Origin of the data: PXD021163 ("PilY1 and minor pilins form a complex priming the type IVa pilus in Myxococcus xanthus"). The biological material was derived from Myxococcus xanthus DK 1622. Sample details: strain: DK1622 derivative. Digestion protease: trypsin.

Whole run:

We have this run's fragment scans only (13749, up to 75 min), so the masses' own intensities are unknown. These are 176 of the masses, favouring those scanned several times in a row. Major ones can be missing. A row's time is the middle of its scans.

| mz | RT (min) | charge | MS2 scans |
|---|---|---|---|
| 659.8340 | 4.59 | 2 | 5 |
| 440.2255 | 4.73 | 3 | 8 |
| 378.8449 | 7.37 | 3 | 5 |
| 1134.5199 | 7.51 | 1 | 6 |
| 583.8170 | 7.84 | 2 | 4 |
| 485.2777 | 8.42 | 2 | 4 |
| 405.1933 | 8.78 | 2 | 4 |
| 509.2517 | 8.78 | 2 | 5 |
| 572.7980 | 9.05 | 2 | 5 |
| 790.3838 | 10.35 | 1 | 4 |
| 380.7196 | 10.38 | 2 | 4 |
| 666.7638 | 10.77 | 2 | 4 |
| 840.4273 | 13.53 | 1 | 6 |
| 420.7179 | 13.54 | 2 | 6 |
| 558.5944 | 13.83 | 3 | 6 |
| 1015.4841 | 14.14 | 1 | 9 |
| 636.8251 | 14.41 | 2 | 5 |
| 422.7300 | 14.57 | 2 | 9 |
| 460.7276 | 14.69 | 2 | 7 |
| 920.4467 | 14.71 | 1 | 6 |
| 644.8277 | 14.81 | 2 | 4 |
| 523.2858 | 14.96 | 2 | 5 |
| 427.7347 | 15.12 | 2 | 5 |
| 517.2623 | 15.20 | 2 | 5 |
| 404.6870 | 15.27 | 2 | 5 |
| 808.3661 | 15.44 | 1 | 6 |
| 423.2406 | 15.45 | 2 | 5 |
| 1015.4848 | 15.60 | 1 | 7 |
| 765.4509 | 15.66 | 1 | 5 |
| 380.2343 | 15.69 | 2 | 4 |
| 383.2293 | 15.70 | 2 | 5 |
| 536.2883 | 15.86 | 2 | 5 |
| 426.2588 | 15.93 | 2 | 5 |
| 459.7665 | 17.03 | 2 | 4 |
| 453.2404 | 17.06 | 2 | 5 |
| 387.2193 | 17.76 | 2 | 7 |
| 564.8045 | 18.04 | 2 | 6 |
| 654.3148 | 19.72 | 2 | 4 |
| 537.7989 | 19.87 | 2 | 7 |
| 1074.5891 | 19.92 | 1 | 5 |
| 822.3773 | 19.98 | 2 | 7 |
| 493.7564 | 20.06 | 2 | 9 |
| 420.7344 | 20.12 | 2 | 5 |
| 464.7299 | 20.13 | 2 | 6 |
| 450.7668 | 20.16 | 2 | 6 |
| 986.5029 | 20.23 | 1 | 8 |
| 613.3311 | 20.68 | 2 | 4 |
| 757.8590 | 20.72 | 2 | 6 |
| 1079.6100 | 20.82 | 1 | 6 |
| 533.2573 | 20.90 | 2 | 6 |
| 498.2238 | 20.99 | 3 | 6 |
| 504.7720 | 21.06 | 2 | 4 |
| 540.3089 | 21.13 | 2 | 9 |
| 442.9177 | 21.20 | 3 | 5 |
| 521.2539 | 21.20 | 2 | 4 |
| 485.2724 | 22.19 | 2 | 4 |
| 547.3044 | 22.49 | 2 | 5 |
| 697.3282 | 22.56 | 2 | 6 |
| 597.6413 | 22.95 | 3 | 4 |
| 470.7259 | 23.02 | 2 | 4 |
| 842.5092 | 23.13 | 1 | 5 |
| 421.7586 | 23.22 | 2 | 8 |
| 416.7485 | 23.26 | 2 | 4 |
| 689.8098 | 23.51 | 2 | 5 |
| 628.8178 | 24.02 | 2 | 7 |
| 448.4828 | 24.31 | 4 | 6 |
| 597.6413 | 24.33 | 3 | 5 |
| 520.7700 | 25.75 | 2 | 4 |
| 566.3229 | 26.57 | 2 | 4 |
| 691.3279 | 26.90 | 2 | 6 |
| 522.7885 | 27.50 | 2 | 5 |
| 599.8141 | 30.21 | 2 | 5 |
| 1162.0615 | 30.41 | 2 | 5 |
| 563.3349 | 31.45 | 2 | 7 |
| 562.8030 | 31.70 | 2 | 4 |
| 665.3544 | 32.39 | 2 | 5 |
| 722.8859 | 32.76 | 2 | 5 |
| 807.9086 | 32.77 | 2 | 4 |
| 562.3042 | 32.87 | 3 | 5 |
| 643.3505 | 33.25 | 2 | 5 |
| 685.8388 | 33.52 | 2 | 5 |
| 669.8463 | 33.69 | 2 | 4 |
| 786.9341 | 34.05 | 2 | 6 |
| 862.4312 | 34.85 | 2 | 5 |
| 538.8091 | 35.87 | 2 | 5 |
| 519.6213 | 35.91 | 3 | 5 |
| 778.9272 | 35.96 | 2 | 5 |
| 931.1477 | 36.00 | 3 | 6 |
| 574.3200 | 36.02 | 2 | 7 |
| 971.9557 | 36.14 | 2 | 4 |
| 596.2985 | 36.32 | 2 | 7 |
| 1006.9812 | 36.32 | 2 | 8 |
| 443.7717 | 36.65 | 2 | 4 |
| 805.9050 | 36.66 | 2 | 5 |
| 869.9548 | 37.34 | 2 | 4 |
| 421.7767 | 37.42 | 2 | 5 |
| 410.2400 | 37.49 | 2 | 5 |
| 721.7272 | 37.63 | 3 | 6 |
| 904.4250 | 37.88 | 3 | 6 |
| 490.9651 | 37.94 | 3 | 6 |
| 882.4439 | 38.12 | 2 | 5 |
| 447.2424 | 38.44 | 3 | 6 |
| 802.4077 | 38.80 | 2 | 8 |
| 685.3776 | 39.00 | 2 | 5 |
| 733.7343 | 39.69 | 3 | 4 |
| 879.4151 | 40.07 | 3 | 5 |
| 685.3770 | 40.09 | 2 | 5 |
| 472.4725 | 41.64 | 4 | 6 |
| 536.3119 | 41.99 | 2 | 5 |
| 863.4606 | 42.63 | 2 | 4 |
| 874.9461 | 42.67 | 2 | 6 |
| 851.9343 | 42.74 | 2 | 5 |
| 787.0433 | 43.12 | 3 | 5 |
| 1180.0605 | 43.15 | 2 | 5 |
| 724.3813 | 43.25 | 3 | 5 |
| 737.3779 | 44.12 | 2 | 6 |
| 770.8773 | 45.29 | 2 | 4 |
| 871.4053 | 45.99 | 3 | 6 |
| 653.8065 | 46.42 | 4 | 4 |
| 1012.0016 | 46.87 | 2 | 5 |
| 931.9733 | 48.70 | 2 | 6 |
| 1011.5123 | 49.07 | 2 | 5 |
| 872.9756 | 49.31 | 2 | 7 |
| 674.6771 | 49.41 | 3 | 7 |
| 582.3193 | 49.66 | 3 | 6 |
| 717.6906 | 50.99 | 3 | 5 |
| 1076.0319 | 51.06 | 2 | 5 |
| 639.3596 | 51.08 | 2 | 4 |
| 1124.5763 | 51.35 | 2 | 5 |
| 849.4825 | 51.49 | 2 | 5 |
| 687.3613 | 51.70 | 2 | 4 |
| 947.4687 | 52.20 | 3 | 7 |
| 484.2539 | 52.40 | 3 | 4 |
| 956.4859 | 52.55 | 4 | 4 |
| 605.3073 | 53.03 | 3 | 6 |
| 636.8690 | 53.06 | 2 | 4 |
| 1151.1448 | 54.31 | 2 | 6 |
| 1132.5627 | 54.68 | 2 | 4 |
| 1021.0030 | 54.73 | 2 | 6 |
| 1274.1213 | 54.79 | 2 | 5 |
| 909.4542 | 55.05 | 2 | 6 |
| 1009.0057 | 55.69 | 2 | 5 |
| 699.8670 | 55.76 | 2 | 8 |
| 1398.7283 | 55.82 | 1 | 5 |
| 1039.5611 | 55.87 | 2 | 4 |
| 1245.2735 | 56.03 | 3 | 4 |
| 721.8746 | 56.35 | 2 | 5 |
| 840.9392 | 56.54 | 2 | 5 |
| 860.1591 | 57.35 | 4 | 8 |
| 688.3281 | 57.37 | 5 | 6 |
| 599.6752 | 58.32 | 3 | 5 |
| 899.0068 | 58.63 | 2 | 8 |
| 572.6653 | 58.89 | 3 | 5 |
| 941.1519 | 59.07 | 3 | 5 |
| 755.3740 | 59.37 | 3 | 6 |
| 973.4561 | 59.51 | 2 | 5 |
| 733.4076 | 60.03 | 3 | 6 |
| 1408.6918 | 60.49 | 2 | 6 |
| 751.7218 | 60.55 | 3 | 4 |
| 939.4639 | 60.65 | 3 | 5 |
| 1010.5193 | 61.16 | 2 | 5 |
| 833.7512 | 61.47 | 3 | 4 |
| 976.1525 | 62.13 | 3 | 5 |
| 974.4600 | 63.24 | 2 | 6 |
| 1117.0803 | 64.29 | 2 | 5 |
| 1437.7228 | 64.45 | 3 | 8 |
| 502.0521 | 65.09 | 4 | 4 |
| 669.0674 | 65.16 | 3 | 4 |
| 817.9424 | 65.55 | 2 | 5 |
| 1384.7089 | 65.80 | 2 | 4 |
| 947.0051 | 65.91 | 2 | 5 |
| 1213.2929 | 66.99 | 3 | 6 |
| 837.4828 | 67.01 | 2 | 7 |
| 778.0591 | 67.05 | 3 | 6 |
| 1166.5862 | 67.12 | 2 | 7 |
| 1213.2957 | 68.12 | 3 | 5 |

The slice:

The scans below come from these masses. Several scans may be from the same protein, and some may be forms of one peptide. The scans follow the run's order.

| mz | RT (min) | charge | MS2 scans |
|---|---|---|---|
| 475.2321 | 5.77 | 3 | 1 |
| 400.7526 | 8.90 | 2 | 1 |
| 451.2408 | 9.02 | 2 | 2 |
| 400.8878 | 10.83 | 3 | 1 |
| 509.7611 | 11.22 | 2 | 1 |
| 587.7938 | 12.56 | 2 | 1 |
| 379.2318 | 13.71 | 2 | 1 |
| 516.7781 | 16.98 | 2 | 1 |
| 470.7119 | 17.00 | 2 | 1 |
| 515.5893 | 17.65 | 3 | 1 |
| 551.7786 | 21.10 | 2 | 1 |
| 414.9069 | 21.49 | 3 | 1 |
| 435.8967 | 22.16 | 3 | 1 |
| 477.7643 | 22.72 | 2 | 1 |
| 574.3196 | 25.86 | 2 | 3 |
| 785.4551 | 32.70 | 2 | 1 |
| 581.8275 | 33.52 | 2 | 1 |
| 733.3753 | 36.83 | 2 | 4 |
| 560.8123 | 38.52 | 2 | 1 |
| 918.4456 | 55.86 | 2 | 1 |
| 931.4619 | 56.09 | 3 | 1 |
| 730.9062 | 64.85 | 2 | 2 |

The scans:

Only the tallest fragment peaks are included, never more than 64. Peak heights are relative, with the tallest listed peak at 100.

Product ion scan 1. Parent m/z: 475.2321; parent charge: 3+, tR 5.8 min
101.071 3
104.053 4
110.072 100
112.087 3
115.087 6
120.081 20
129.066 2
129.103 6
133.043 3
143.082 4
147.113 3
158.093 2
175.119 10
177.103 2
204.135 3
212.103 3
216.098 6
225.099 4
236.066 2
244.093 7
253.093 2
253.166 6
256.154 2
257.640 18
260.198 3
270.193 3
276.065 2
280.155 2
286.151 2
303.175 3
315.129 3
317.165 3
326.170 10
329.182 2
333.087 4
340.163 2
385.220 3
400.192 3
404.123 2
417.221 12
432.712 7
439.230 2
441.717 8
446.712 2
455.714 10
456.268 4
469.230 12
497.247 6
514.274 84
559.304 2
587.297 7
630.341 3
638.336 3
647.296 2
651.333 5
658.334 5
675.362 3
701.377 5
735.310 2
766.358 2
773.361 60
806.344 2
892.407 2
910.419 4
Ions assigned:
mz,ion
110.072,Imm-H
514.274,y4
773.361,b7
257.640,y4^2+
469.230,p-18^3+
417.221,y3
175.119,y1
455.714,b8^2+
326.170,y5^2+
587.297,b5
253.166,b2-17
497.247,y4-17
651.333,y5
658.334,b6
910.419,b8
225.099,internal DH-28
104.053,Imm-M
303.175,y2
400.192,y3-17
101.071,Imm-Q
212.103,internal PN
112.087,Imm-R-17
630.341,a6
385.220,b3
270.193,b2
446.712,b8-18^2+
253.093,internal DH
559.304,a5
286.151,y2-17
340.163,internal PNQ
439.230,b4-17
892.407,b8-18
647.296,y11-17^2+
766.358,y6
158.093,y1-17
Peptide candidates: {"LRDAMADHPNQR": "99%"}

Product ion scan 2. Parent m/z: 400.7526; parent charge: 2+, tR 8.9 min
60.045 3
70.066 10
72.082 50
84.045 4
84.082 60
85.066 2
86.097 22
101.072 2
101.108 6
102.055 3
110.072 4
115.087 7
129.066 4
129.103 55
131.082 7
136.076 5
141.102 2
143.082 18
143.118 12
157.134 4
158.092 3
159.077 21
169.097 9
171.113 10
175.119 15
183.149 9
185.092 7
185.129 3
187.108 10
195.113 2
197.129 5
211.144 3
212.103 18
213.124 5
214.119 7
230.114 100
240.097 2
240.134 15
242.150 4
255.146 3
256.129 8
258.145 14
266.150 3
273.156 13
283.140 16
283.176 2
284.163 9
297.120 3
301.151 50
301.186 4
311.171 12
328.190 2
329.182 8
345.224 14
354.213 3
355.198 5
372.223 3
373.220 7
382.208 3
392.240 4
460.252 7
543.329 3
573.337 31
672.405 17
Ions assigned:
mz,ion
84.082,Imm-K-17
72.082,Imm-V
573.337,y5
86.097,Imm-L/I
672.405,y6
175.119,y1
345.224,y3
460.252,y4
101.108,a1
392.240,p-17^2+
211.144,b2-17
158.092,y1-17
328.190,y6-17^2+
Peptide candidates: {"KVLDVAR": "99%"}

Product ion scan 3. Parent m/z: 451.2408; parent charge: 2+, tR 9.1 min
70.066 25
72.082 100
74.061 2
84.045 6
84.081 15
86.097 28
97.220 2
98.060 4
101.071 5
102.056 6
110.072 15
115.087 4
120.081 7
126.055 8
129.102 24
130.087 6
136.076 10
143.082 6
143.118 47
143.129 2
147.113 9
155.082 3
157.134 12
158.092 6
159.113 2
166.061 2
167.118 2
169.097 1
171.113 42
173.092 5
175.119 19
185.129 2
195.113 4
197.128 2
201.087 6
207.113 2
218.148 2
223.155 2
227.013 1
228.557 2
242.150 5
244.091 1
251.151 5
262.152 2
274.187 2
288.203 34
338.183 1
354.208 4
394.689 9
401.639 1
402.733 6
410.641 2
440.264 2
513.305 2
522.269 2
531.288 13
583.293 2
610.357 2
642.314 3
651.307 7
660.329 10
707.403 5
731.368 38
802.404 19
Ions assigned:
mz,ion
72.082,Imm-V
143.118,a2
171.113,b2
731.368,y6
288.203,y2
86.097,Imm-L/I
175.119,y1
802.404,y7
531.288,y4
660.329,y5
84.045,Imm-E-18
143.082,internal AA
158.092,y1-17
102.056,Imm-E
201.087,internal AE
101.071,Imm-Q
173.092,internal AE-28
242.150,b3
115.087,internal AA-28
642.314,y5-18
244.091,internal QD
Peptide candidates: {"VAAEQDLR": "99%"}

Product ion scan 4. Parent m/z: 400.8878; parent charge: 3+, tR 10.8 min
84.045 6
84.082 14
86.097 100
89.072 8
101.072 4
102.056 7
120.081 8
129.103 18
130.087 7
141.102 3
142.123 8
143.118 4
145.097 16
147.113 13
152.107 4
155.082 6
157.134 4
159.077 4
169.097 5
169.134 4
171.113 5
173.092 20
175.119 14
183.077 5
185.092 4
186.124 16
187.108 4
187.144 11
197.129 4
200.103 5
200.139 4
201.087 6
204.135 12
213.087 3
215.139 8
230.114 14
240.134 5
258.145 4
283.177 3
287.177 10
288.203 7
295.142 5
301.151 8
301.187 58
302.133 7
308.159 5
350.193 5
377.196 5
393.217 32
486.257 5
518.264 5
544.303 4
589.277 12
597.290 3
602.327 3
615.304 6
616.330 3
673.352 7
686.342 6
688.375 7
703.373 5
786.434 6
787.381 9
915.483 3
Ions assigned:
mz,ion
86.097,Imm-L/I
301.187,y3
173.092,internal TA
129.103,y1-18
186.124,y2-18
145.097,internal TA-28
84.082,Imm-K-17
147.113,y1
204.135,y2
187.144,a2
215.139,b2
302.133,internal TAE
102.056,Imm-E
130.087,y1-17
673.352,y6
201.087,internal AE
155.082,internal PG
786.434,y7
84.045,Imm-E-18
183.077,internal AE-18
486.257,internal IEKD
240.134,internal EK-18
197.129,b2-18
185.092,internal DP-28
258.145,internal EK
187.108,y2-17
915.483,y8
213.087,internal DP
283.177,y3-18
Peptide candidates: {"LTAEIEKDPGK": "99%"}

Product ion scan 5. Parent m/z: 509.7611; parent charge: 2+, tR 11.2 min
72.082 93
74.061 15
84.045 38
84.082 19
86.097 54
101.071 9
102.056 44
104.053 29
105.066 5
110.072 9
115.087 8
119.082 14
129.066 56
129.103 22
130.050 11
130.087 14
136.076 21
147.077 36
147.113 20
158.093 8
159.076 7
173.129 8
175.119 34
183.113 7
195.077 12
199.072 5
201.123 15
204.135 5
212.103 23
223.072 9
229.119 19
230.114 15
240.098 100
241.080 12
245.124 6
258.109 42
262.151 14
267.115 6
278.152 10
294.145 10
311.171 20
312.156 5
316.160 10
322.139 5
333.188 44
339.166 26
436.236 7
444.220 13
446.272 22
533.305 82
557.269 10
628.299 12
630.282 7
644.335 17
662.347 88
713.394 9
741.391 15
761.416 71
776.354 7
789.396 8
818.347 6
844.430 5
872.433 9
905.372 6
Ions assigned:
mz,ion
240.098,b2-18
72.082,Imm-V
662.347,y6
533.305,y5
761.416,y7
86.097,Imm-L/I
333.188,y3
102.056,a1
258.109,b2
84.045,Imm-E-18
175.119,y1
339.166,b3-18
446.272,y4
229.119,internal VE
644.335,y6-18
230.114,a2
262.151,y2
241.080,b2-17
316.160,y3-17
101.071,Imm-Q
158.093,y1-17
159.076,internal AS
436.236,y8-18^2+
245.124,y2-17
Peptide candidates: {"EQVESIASR": "99%"}
Another precursor seems to contribute: LSGMGEPGDR (2+, m/z 509.74): b2 201.123, y4 444.220, y6 630.282, y8 818.347, y9 905.372

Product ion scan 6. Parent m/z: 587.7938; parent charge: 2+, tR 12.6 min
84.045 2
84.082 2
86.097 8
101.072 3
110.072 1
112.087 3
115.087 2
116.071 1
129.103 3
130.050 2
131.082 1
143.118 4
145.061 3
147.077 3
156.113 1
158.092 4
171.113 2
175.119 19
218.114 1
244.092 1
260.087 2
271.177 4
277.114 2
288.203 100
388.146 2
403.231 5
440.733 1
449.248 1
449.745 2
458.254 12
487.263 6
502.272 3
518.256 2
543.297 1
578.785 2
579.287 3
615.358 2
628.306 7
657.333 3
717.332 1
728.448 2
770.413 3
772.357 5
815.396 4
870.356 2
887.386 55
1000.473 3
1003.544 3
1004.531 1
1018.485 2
Ions assigned:
mz,ion
288.203,y2
887.386,b9
175.119,y1
86.097,Imm-L/I
143.118,internal GL-28
158.092,y1-17
271.177,y2-17
112.087,Imm-R-17
579.287,p-17^2+
145.061,b2
1000.473,b10
770.413,y7-17
84.045,Imm-E-18
388.146,b4
171.113,internal GL
870.356,b9-17
578.785,p-18^2+
449.745,y8-18^2+
244.092,internal NE
Peptide candidates: {"GSNENTNGLLR": "80%"}

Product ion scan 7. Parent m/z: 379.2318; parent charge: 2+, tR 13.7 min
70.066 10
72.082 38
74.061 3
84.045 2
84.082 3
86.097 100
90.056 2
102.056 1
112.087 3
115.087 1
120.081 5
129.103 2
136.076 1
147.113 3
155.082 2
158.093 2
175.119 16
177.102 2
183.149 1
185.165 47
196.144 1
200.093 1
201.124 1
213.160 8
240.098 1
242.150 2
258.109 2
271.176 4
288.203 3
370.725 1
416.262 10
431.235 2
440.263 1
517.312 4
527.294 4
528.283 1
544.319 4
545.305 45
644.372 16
Ions assigned:
mz,ion
86.097,Imm-L/I
185.165,a2
545.305,y5
72.082,Imm-V
644.372,y6
175.119,y1
416.262,y4
213.160,b2
527.294,y5-18
112.087,Imm-R-17
158.093,y1-17
242.150,internal AVA
84.045,Imm-E-18
528.283,y5-17
102.056,Imm-E
Peptide candidates: {"LVEAVAR": "98%"}

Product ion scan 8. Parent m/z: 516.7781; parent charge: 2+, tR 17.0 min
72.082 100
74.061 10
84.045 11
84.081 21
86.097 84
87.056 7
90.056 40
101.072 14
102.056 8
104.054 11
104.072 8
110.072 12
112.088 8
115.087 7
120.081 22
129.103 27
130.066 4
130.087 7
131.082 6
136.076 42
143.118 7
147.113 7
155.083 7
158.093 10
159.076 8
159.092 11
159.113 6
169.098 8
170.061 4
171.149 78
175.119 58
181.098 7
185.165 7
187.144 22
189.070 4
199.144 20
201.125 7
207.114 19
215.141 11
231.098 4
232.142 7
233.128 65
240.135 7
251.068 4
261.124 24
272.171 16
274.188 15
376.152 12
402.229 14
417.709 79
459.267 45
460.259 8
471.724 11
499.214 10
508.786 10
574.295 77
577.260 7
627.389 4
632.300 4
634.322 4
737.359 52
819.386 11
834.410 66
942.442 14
Ions assigned:
mz,ion
72.082,Imm-V
417.709,y8^2+
171.149,a2
834.410,y8
233.128,internal PY-28
175.119,y1
737.359,y7
136.076,Imm-Y
261.124,internal PY
199.144,b2
376.152,internal PYD
158.093,y1-17
112.088,Imm-R-17
Peptide candidates: {"VVPYDGGVAR": "98%"}

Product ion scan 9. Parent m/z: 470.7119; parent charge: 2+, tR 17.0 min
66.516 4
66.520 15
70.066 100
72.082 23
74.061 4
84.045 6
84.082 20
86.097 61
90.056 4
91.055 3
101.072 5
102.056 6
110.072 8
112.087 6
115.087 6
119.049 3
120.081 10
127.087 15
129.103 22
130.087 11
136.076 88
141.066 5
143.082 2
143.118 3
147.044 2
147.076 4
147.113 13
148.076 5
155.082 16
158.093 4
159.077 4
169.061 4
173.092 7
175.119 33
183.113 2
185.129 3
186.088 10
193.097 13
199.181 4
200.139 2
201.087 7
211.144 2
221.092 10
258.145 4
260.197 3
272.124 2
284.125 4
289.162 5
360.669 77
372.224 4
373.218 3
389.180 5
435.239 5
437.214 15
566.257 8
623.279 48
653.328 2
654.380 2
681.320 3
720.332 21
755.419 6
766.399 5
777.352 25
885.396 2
Ions assigned:
mz,ion
70.066,Imm-P
136.076,Imm-Y
360.669,y6^2+
623.279,y5
175.119,y1
777.352,y7
720.332,y6
155.082,internal GP
127.087,internal GP-28
437.214,y3
193.097,a2
120.081,Imm-F
221.092,b2
566.257,y4
102.056,Imm-E
84.045,Imm-E-18
112.087,Imm-R-17
389.180,y7^2+
284.125,internal PGE
158.093,y1-17
Peptide candidates: {"YGPGEFDR": "99%"}

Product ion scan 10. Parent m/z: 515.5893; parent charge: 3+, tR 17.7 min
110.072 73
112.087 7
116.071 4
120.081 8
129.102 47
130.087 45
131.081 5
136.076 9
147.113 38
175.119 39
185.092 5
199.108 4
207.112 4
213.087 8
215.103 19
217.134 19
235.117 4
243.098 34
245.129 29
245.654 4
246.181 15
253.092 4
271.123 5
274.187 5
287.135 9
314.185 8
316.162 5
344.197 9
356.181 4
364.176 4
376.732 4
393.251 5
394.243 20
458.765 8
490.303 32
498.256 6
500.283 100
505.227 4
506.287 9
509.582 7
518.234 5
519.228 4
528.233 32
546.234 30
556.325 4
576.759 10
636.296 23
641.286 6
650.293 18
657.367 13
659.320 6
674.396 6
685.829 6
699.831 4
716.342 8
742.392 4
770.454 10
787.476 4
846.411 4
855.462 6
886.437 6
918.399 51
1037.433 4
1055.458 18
Ions assigned:
mz,ion
110.072,Imm-H
918.399,b8
129.102,y1-18
130.087,y1-17
147.113,y1
528.233,b9^2+
490.303,y4
546.234,b4
245.129,internal PF
217.134,internal PF-28
650.293,b11^2+
1055.458,b9
246.181,y2
576.759,b10^2+
344.197,internal PFV
314.185,y5^2+
716.342,b6
120.081,Imm-F
112.087,Imm-R-17
509.582,p-18^3+
886.437,y8
659.320,b5
641.286,b11-18^2+
271.123,b2-17
393.251,y3
699.831,b12^2+
245.654,y4^2+
742.392,y6
519.228,b9-18^2+
235.117,internal HP
253.092,internal DH
Peptide candidates: {"MREELGSDHPFVK": "99%"}

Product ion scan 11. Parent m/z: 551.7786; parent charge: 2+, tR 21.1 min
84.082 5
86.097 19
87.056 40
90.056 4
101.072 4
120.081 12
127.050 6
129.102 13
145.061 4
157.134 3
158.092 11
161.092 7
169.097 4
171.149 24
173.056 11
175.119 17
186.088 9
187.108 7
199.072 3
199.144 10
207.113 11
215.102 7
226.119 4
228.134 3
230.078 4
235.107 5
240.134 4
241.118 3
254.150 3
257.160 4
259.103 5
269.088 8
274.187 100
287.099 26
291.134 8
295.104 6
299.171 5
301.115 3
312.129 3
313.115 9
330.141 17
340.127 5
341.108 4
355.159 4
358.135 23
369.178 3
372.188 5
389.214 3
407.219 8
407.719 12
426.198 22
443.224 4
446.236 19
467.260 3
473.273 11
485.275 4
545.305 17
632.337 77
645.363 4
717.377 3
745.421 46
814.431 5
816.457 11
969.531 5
Ions assigned:
mz,ion
274.187,y2
632.337,y6
745.421,y7
87.056,Imm-N
287.099,b3
358.135,b4
86.097,Imm-L/I
446.236,y4
175.119,y1
545.305,y5
330.141,a4
816.457,y8
158.092,y1-17
173.056,b2
186.088,internal NA
269.088,b3-18
215.102,internal DV
187.108,internal SV
340.127,b4-18
299.171,internal NAL
372.188,y3-17
259.103,a3
257.160,y2-17
169.097,internal SV-18
230.078,internal DN
341.108,b4-17
145.061,a2
301.115,internal DNA
389.214,y3
Peptide candidates: {"GDNALSVGDVR": "99%"}

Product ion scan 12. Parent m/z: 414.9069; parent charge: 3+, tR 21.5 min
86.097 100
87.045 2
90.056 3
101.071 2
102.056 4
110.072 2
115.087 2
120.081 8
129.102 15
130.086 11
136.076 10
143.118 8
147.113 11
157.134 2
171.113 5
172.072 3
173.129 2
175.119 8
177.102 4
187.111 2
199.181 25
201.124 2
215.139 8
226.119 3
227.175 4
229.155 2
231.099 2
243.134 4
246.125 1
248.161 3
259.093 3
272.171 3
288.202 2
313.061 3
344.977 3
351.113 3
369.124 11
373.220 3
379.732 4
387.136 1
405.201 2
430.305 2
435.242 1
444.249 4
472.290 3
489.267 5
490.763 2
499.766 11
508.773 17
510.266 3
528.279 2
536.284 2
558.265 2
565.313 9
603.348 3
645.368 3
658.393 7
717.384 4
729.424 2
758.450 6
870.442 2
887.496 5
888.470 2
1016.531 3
Ions assigned:
mz,ion
86.097,Imm-L/I
199.181,a2
508.773,y9^2+
129.102,y1-18
147.113,y1
499.766,y9-18^2+
130.086,y1-17
565.313,y10^2+
215.139,internal LE-28
758.450,y7
887.496,y8
489.267,y5
243.134,internal LE
102.056,Imm-E
227.175,b2
379.732,y7^2+
444.249,y8^2+
645.368,y6
248.161,y2
1016.531,y9
259.093,internal EE
231.099,internal EE-28
528.279,internal EELR
435.242,y8-18^2+
Peptide candidates: {"LLEELRPGSTK": "99%"}

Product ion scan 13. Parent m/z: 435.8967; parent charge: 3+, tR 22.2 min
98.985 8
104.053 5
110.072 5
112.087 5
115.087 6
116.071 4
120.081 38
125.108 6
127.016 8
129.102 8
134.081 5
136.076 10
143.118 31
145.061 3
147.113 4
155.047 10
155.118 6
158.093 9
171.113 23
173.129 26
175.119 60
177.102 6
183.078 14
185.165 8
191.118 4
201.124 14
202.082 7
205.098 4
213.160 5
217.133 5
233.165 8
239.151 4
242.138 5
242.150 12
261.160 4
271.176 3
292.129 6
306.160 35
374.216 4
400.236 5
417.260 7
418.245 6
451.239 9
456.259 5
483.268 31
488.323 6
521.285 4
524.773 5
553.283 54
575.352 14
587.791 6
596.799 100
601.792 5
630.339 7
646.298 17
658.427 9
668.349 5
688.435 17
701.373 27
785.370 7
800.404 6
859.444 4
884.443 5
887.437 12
Ions assigned:
mz,ion
596.799,y10^2+
175.119,y1
553.283,y9^2+
120.081,Imm-F
306.160,y2
173.129,a2
646.298,y5
201.124,b2
158.093,y1-17
451.239,y7^2+
785.370,y6-17
292.129,internal SGF
587.791,y10-18^2+
177.102,internal GF-28
112.087,Imm-R-17
104.053,Imm-M
884.443,y7-17
524.773,y8^2+
205.098,internal GF
145.061,internal SG
Peptide candidates: {"LSGFVRPNEMR": "99%"}

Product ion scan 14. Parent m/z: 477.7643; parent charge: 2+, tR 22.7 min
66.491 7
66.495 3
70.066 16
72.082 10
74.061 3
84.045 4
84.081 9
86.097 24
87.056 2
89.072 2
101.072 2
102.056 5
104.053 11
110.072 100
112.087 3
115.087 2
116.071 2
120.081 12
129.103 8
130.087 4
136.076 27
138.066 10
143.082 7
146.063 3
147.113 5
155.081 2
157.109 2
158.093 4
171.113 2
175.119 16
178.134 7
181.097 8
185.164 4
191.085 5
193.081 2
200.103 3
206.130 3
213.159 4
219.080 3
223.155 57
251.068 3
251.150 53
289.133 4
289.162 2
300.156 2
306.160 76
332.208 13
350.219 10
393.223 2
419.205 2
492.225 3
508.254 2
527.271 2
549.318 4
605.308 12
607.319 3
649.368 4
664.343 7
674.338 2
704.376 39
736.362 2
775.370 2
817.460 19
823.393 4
Ions assigned:
mz,ion
110.072,Imm-H
306.160,y2
223.155,a2
251.150,b2
704.376,y6
86.097,Imm-L/I
817.460,y7
175.119,y1
332.208,b3-18
605.308,y5
104.053,Imm-M
72.082,Imm-V
350.219,b3
649.368,b6
158.093,y1-17
185.164,internal LV-28
289.133,y2-17
213.159,internal LV
112.087,Imm-R-17
492.225,y4
157.109,y1-18
300.156,internal LAD
Peptide candidates: {"HLVLADMR": "99%"}

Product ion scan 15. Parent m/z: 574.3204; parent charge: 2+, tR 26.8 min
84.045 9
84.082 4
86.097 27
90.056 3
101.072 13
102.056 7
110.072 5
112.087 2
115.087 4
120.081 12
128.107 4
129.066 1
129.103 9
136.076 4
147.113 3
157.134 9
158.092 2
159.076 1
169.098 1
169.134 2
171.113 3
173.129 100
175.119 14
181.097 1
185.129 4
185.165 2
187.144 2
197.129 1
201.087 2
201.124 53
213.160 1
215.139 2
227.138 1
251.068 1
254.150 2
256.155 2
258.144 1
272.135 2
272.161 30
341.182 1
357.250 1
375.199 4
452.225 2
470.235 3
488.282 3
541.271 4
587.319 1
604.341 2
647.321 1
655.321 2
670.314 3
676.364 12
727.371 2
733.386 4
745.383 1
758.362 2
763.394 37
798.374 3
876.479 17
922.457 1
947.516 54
Ions assigned:
mz,ion
173.129,a2
947.516,y9
201.124,b2
763.394,y7
272.161,b3
86.097,Imm-L/I
876.479,y8
175.119,y1
676.364,y6
84.045,Imm-E-18
157.134,internal AL-28
102.056,Imm-E
185.129,internal AL
375.199,y3
171.113,internal VA
488.282,y4
201.087,internal AE
112.087,Imm-R-17
254.150,b3-18
158.092,y1-17
745.383,y7-18
Peptide candidates: {"TVALSTSLAER": "99%"}

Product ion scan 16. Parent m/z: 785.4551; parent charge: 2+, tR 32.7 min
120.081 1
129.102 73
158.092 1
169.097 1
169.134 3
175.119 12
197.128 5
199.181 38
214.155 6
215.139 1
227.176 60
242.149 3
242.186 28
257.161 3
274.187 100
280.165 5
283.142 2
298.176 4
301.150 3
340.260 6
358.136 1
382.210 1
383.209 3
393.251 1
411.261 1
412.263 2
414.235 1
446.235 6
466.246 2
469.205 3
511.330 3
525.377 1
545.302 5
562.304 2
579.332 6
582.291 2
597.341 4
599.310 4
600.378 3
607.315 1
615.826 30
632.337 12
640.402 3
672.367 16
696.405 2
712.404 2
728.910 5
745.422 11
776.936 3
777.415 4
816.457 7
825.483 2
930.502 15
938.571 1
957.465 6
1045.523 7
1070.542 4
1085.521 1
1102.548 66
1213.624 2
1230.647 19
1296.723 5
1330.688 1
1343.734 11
Against scan 11, the neutral mass is about 467.35 Da heavier. Shared peaks include scan 11's y1, y2, y4, y5, y6, y7 and y8. Moved by the same mass: scan 11's b2 to 640.402 (b6 here), b4 to 825.483 (b8 here).
Ions assigned:
mz,ion
274.187,y2
1102.548,y11
227.176,b2
199.181,a2
615.826,y12^2+
242.186,internal LK
1230.647,y12
672.367,y13^2+
930.502,y9
632.337,y6
175.119,y1
1343.734,y13
745.422,y7
1045.523,y10
816.457,y8
340.260,b3
446.235,y4
728.910,y14^2+
1296.723,b13
545.302,y5
640.402,b6
776.936,p-17^2+
301.150,internal KGD
257.161,y2-17
1213.624,y12-17
825.483,b8
607.315,y12-17^2+
1085.521,y11-17
414.235,internal LKGD
158.092,y1-17
358.136,internal GDNA
525.377,b5
938.571,b9
Peptide candidates: {"ILLKGDNALSVGDVR": "99%"}

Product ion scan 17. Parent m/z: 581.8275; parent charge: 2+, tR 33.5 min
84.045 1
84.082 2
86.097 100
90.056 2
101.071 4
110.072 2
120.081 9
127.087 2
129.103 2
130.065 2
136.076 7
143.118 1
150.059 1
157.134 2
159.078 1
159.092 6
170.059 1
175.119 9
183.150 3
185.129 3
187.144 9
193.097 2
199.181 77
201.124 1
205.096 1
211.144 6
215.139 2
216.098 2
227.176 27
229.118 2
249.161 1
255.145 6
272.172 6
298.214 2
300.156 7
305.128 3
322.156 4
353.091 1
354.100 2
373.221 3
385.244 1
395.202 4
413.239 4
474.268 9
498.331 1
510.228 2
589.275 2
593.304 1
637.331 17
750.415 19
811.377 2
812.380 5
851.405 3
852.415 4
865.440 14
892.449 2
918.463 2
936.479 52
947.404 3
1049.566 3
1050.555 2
Ions assigned:
mz,ion
86.097,Imm-L/I
199.181,a2
936.479,y8
227.176,b2
750.415,y6
637.331,y5
865.440,y7
474.268,y4
175.119,y1
136.076,Imm-Y
300.156,internal IAD
255.145,y2-17
272.172,y2
413.239,b4
1049.566,y9
185.129,internal IA
373.221,y3
918.463,y8-18
157.134,internal IA-28
298.214,b3
229.118,internal DL
385.244,a4
201.124,internal DL-28
Peptide candidates: {"LIADLYTTPR": "90%", "LLADLYTTPR": "10%"}
These differ only by I and L, which have the same mass.

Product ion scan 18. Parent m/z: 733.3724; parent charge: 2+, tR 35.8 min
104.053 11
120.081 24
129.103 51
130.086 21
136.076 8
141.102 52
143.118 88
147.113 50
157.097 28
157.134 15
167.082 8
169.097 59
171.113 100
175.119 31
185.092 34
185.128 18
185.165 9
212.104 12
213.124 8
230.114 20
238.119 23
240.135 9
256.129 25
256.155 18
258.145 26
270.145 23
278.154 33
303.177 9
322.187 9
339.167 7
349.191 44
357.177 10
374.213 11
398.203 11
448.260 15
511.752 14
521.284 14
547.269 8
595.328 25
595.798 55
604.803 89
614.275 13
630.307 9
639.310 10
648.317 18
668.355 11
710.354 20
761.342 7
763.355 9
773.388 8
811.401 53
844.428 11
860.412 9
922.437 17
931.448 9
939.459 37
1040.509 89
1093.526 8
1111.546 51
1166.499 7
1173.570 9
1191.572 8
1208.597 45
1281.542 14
Ions assigned:
mz,ion
171.113,b2
604.803,y11^2+
1040.509,y9
143.118,a2
169.097,internal PA
595.798,y11-18^2+
811.401,y7
141.102,internal PA-28
129.103,y1-18
1111.546,y10
147.113,y1
1208.597,y11
349.191,y3
939.459,y8
185.092,internal SP
278.154,y2
157.097,internal SP-28
258.145,b3
256.129,internal SPA
595.328,y5
120.081,Imm-F
270.145,internal PAT
238.119,internal SPA-18
130.086,y1-17
710.354,y6
230.114,internal TQ
648.317,y12^2+
922.437,y8-17
448.260,y4
511.752,y9-18^2+
614.275,internal PATQTD
212.104,internal TQ-18
104.053,Imm-M
398.203,internal PATQ
357.177,internal SPAT
639.310,y12-18^2+
240.135,b3-18
1191.572,y11-17
167.082,internal SP-18
547.269,y10-18^2+
1093.526,y10-18
Peptide candidates: {"GLSPATQTDFVAMK": "99%"}

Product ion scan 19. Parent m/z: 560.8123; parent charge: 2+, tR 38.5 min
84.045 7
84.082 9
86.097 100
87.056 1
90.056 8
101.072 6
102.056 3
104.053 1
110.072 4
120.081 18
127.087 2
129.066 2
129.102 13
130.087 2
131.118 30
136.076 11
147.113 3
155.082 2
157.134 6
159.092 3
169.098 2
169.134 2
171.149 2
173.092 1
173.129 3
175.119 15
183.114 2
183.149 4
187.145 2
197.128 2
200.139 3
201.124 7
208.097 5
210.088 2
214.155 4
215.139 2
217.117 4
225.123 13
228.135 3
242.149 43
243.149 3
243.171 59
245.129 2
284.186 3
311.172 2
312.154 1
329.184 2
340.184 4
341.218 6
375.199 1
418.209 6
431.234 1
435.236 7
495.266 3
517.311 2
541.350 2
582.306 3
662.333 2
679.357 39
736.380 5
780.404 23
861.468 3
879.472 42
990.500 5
Ions assigned:
mz,ion
86.097,Imm-L/I
242.149,b2
879.472,y7
679.357,y5
780.404,y6
120.081,Imm-F
175.119,y1
225.123,b2-17
136.076,Imm-Y
435.236,y3
84.045,Imm-Q-17
201.124,internal VT
418.209,y3-17
101.072,Imm-Q
341.218,b3
990.500,y8-17
214.155,a2
340.184,y5^2+
495.266,y8-18^2+
173.129,internal VT-28
200.139,internal QV-28
228.135,internal QV
582.306,y4
861.468,y7-18
329.184,internal QVT
662.333,y5-17
311.172,internal QVT-18
183.114,internal VT-18
245.129,internal PF
431.234,y7-18^2+
Peptide candidates: {"LQVTPFPYR": "99%"}

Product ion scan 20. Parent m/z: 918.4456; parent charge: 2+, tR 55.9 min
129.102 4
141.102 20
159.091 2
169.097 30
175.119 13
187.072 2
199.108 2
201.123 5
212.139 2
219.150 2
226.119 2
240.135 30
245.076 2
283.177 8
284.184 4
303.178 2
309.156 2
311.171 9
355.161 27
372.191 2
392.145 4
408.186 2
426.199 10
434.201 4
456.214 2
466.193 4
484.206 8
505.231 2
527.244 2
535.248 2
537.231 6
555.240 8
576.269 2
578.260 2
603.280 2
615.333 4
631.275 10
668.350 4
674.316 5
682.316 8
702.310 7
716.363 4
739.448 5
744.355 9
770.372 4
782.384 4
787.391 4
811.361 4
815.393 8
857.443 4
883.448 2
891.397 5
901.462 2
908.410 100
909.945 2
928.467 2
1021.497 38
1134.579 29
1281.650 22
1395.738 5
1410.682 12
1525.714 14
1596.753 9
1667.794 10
Ions assigned:
mz,ion
908.410,y8
1021.497,y9
169.097,b2
240.135,b3
1134.579,y10
355.161,internal PAAD
1281.650,y11
141.102,a2
1525.714,y13
1410.682,y12
426.199,b5
1667.794,y15
631.275,internal PAADEF
1596.753,y14
311.171,b4
484.206,internal PAADE
815.393,b8
682.316,y6
555.240,b6
283.177,a4
702.310,b7
537.231,b6-18
674.316,a7
811.361,y7
434.201,y4
392.145,internal DEF
505.231,internal DEFL
535.248,y5
527.244,a6
187.072,internal AD
212.139,a3
408.186,b5-18
245.076,internal DE
Peptide candidates: {"APAADEFLLPEFTGSRD": "99%"}

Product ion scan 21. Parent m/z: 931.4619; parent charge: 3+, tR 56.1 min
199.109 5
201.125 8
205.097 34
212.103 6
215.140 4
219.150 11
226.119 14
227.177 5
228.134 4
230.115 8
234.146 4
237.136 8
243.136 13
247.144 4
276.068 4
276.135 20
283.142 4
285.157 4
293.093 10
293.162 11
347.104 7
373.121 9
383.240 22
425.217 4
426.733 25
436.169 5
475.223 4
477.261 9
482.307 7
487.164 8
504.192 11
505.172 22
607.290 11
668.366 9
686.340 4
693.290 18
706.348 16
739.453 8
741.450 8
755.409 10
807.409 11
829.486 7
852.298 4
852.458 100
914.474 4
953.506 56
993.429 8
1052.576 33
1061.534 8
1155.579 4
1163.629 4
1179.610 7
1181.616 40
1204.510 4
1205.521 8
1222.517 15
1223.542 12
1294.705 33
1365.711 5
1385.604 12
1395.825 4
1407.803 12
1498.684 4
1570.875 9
Ions assigned:
mz,ion
852.458,y8
953.506,y9
1181.616,y11
205.097,b2
1052.576,y10
1294.705,y12
426.733,y8^2+
383.240,y3
276.135,b3
1222.517,b12
243.136,internal LE
1407.803,y13
1385.604,b13
755.409,y7
1570.875,y14
668.366,y6
477.261,y9^2+
993.429,b10
237.136,internal VH
201.125,internal VT
230.115,internal TQ
347.104,internal C(cam)GE
482.307,y4
212.103,internal TQ-18
227.177,internal LL
436.169,b4
199.109,internal TP
1498.684,b14
1204.510,b12-18
215.140,internal LT
228.134,internal NL
Peptide candidates: {"GFAC(cam)GEGSNLTQYLLEVTPSGEVHVK": "99%"}

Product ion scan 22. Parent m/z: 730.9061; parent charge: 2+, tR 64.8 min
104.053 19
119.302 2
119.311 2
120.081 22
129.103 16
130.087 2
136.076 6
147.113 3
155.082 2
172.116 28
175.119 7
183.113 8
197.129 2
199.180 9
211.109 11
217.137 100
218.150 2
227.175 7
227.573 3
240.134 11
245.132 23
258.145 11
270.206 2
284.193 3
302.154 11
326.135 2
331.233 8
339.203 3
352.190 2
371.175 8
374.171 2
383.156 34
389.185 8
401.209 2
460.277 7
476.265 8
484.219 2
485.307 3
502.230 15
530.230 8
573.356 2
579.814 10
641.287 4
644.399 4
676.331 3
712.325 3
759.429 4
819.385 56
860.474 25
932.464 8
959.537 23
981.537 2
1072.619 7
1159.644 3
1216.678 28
Ions assigned:
mz,ion
217.137,a2
1216.678,y12
860.474,y8
245.132,b2
959.537,y9
104.053,Imm-M
129.103,y1-18
240.134,internal IGS-18
258.145,internal IGS
302.154,b3
371.175,b4-18
389.185,b4
331.233,y3
1072.619,y10
460.277,y4
644.399,y6
759.429,y7
1159.644,y11
147.113,y1
573.356,y5
218.150,y2
130.087,y1-17
Peptide candidates: {"MIGSLVTDALELAK": "99%"}

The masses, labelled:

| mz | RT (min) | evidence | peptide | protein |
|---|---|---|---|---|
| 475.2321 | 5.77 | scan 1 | LRDAMADHPNQR | Methyl-accepting chemotaxis protein (Q1CX08) |
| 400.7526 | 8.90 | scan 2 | KVLDVAR | Biopolymer transport protein, ExbD/TolR family (Q1DCB9) |
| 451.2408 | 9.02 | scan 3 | VAAEQDLR | Dipeptidyl-peptidase (Q1D5W7) |
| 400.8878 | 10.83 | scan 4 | LTAEIEKDPGK | Biopolymer transport protein, ExbD/TolR family (Q1DCB9) |
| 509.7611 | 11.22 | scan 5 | EQVESIASR | Methyl-accepting chemotaxis protein (Q1CX08) |
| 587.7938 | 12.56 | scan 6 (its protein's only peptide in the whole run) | GSNENTNGLLR (uncertain) | Transposase, IS30 family (Q1DCP4), if the peptide is right (rests on one peptide) |
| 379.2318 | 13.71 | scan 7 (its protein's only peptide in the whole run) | LVEAVAR | kdsA (rests on one peptide) |
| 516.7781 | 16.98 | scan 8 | VVPYDGGVAR | Thiamine pyrimidine synthase (Q1D8I1) |
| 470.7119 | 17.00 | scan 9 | YGPGEFDR | Peptidase, M16 (Pitrilysin) family (Q1DE69) |
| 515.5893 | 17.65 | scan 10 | MREELGSDHPFVK | Dipeptidyl-peptidase (Q1D5W7) |
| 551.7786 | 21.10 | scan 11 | GDNALSVGDVR | Biopolymer transport protein, ExbD/TolR family (Q1DCB9) |
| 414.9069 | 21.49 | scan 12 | LLEELRPGSTK | Dipeptidyl-peptidase (Q1D5W7) |
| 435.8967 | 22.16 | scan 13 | LSGFVRPNEMR | STAS domain-containing protein (Q1DEI5) |
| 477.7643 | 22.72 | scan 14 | HLVLADMR | STAS domain-containing protein (Q1DEI5) |
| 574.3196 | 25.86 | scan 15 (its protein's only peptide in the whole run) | TVALSTSLAER | Permease (Q1DBW6) (rests on one peptide) |
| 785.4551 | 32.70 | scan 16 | ILLKGDNALSVGDVR | Biopolymer transport protein, ExbD/TolR family (Q1DCB9) |
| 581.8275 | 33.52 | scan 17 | LIADLYTTPR | Lipoprotein (Q1D1S8) |
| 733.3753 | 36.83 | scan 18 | GLSPATQTDFVAMK | Lipoprotein (Q1D1S8) |
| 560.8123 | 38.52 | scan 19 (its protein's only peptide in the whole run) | LQVTPFPYR | Outer membrane protein beta-barrel domain-containing protein (Q1CWS8) (rests on one peptide) |
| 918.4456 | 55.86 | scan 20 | APAADEFLLPEFTGSRD | Thiamine pyrimidine synthase (Q1D8I1) |
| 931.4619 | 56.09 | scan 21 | GFAC(cam)GEGSNLTQYLLEVTPSGEVHVK | Lipoprotein (Q1D1S8) |
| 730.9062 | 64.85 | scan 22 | MIGSLVTDALELAK | Serine acetyltransferase (Q1CVL9) |

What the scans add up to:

- Scans 1 and 5: 2 peptides of Methyl-accepting chemotaxis protein (MXAN_6950, Q1CX08). These scans cover residues 92-103 and 358-366 of its 547 residues.
- Scans 2, 4, 11 and 16: 4 peptides of Biopolymer transport protein, ExbD/TolR family (MXAN_1447, Q1DCB9). These scans cover residues 90-100 and 102-123 of its 138 residues.
- Scans 3, 10 and 12: 3 peptides of Dipeptidyl-peptidase (MXAN_3774, Q1D5W7). These scans cover residues 346-353, 459-471 and 694-704 of its 714 residues.
- Scans 8 and 20: 2 peptides of Thiamine pyrimidine synthase (MXAN_2831, Q1D8I1). These scans cover residues 179-188 and 328-344 of its 344 residues.
- Scans 13 and 14: 2 peptides of STAS domain-containing protein (MXAN_0670, Q1DEI5). These scans cover residues 25-35 and 53-60 of its 150 residues.
- Scans 17, 18 and 21: 3 peptides of Lipoprotein (MXAN_5243, Q1D1S8). These scans cover residues 51-74 and 186-211 of its 439 residues.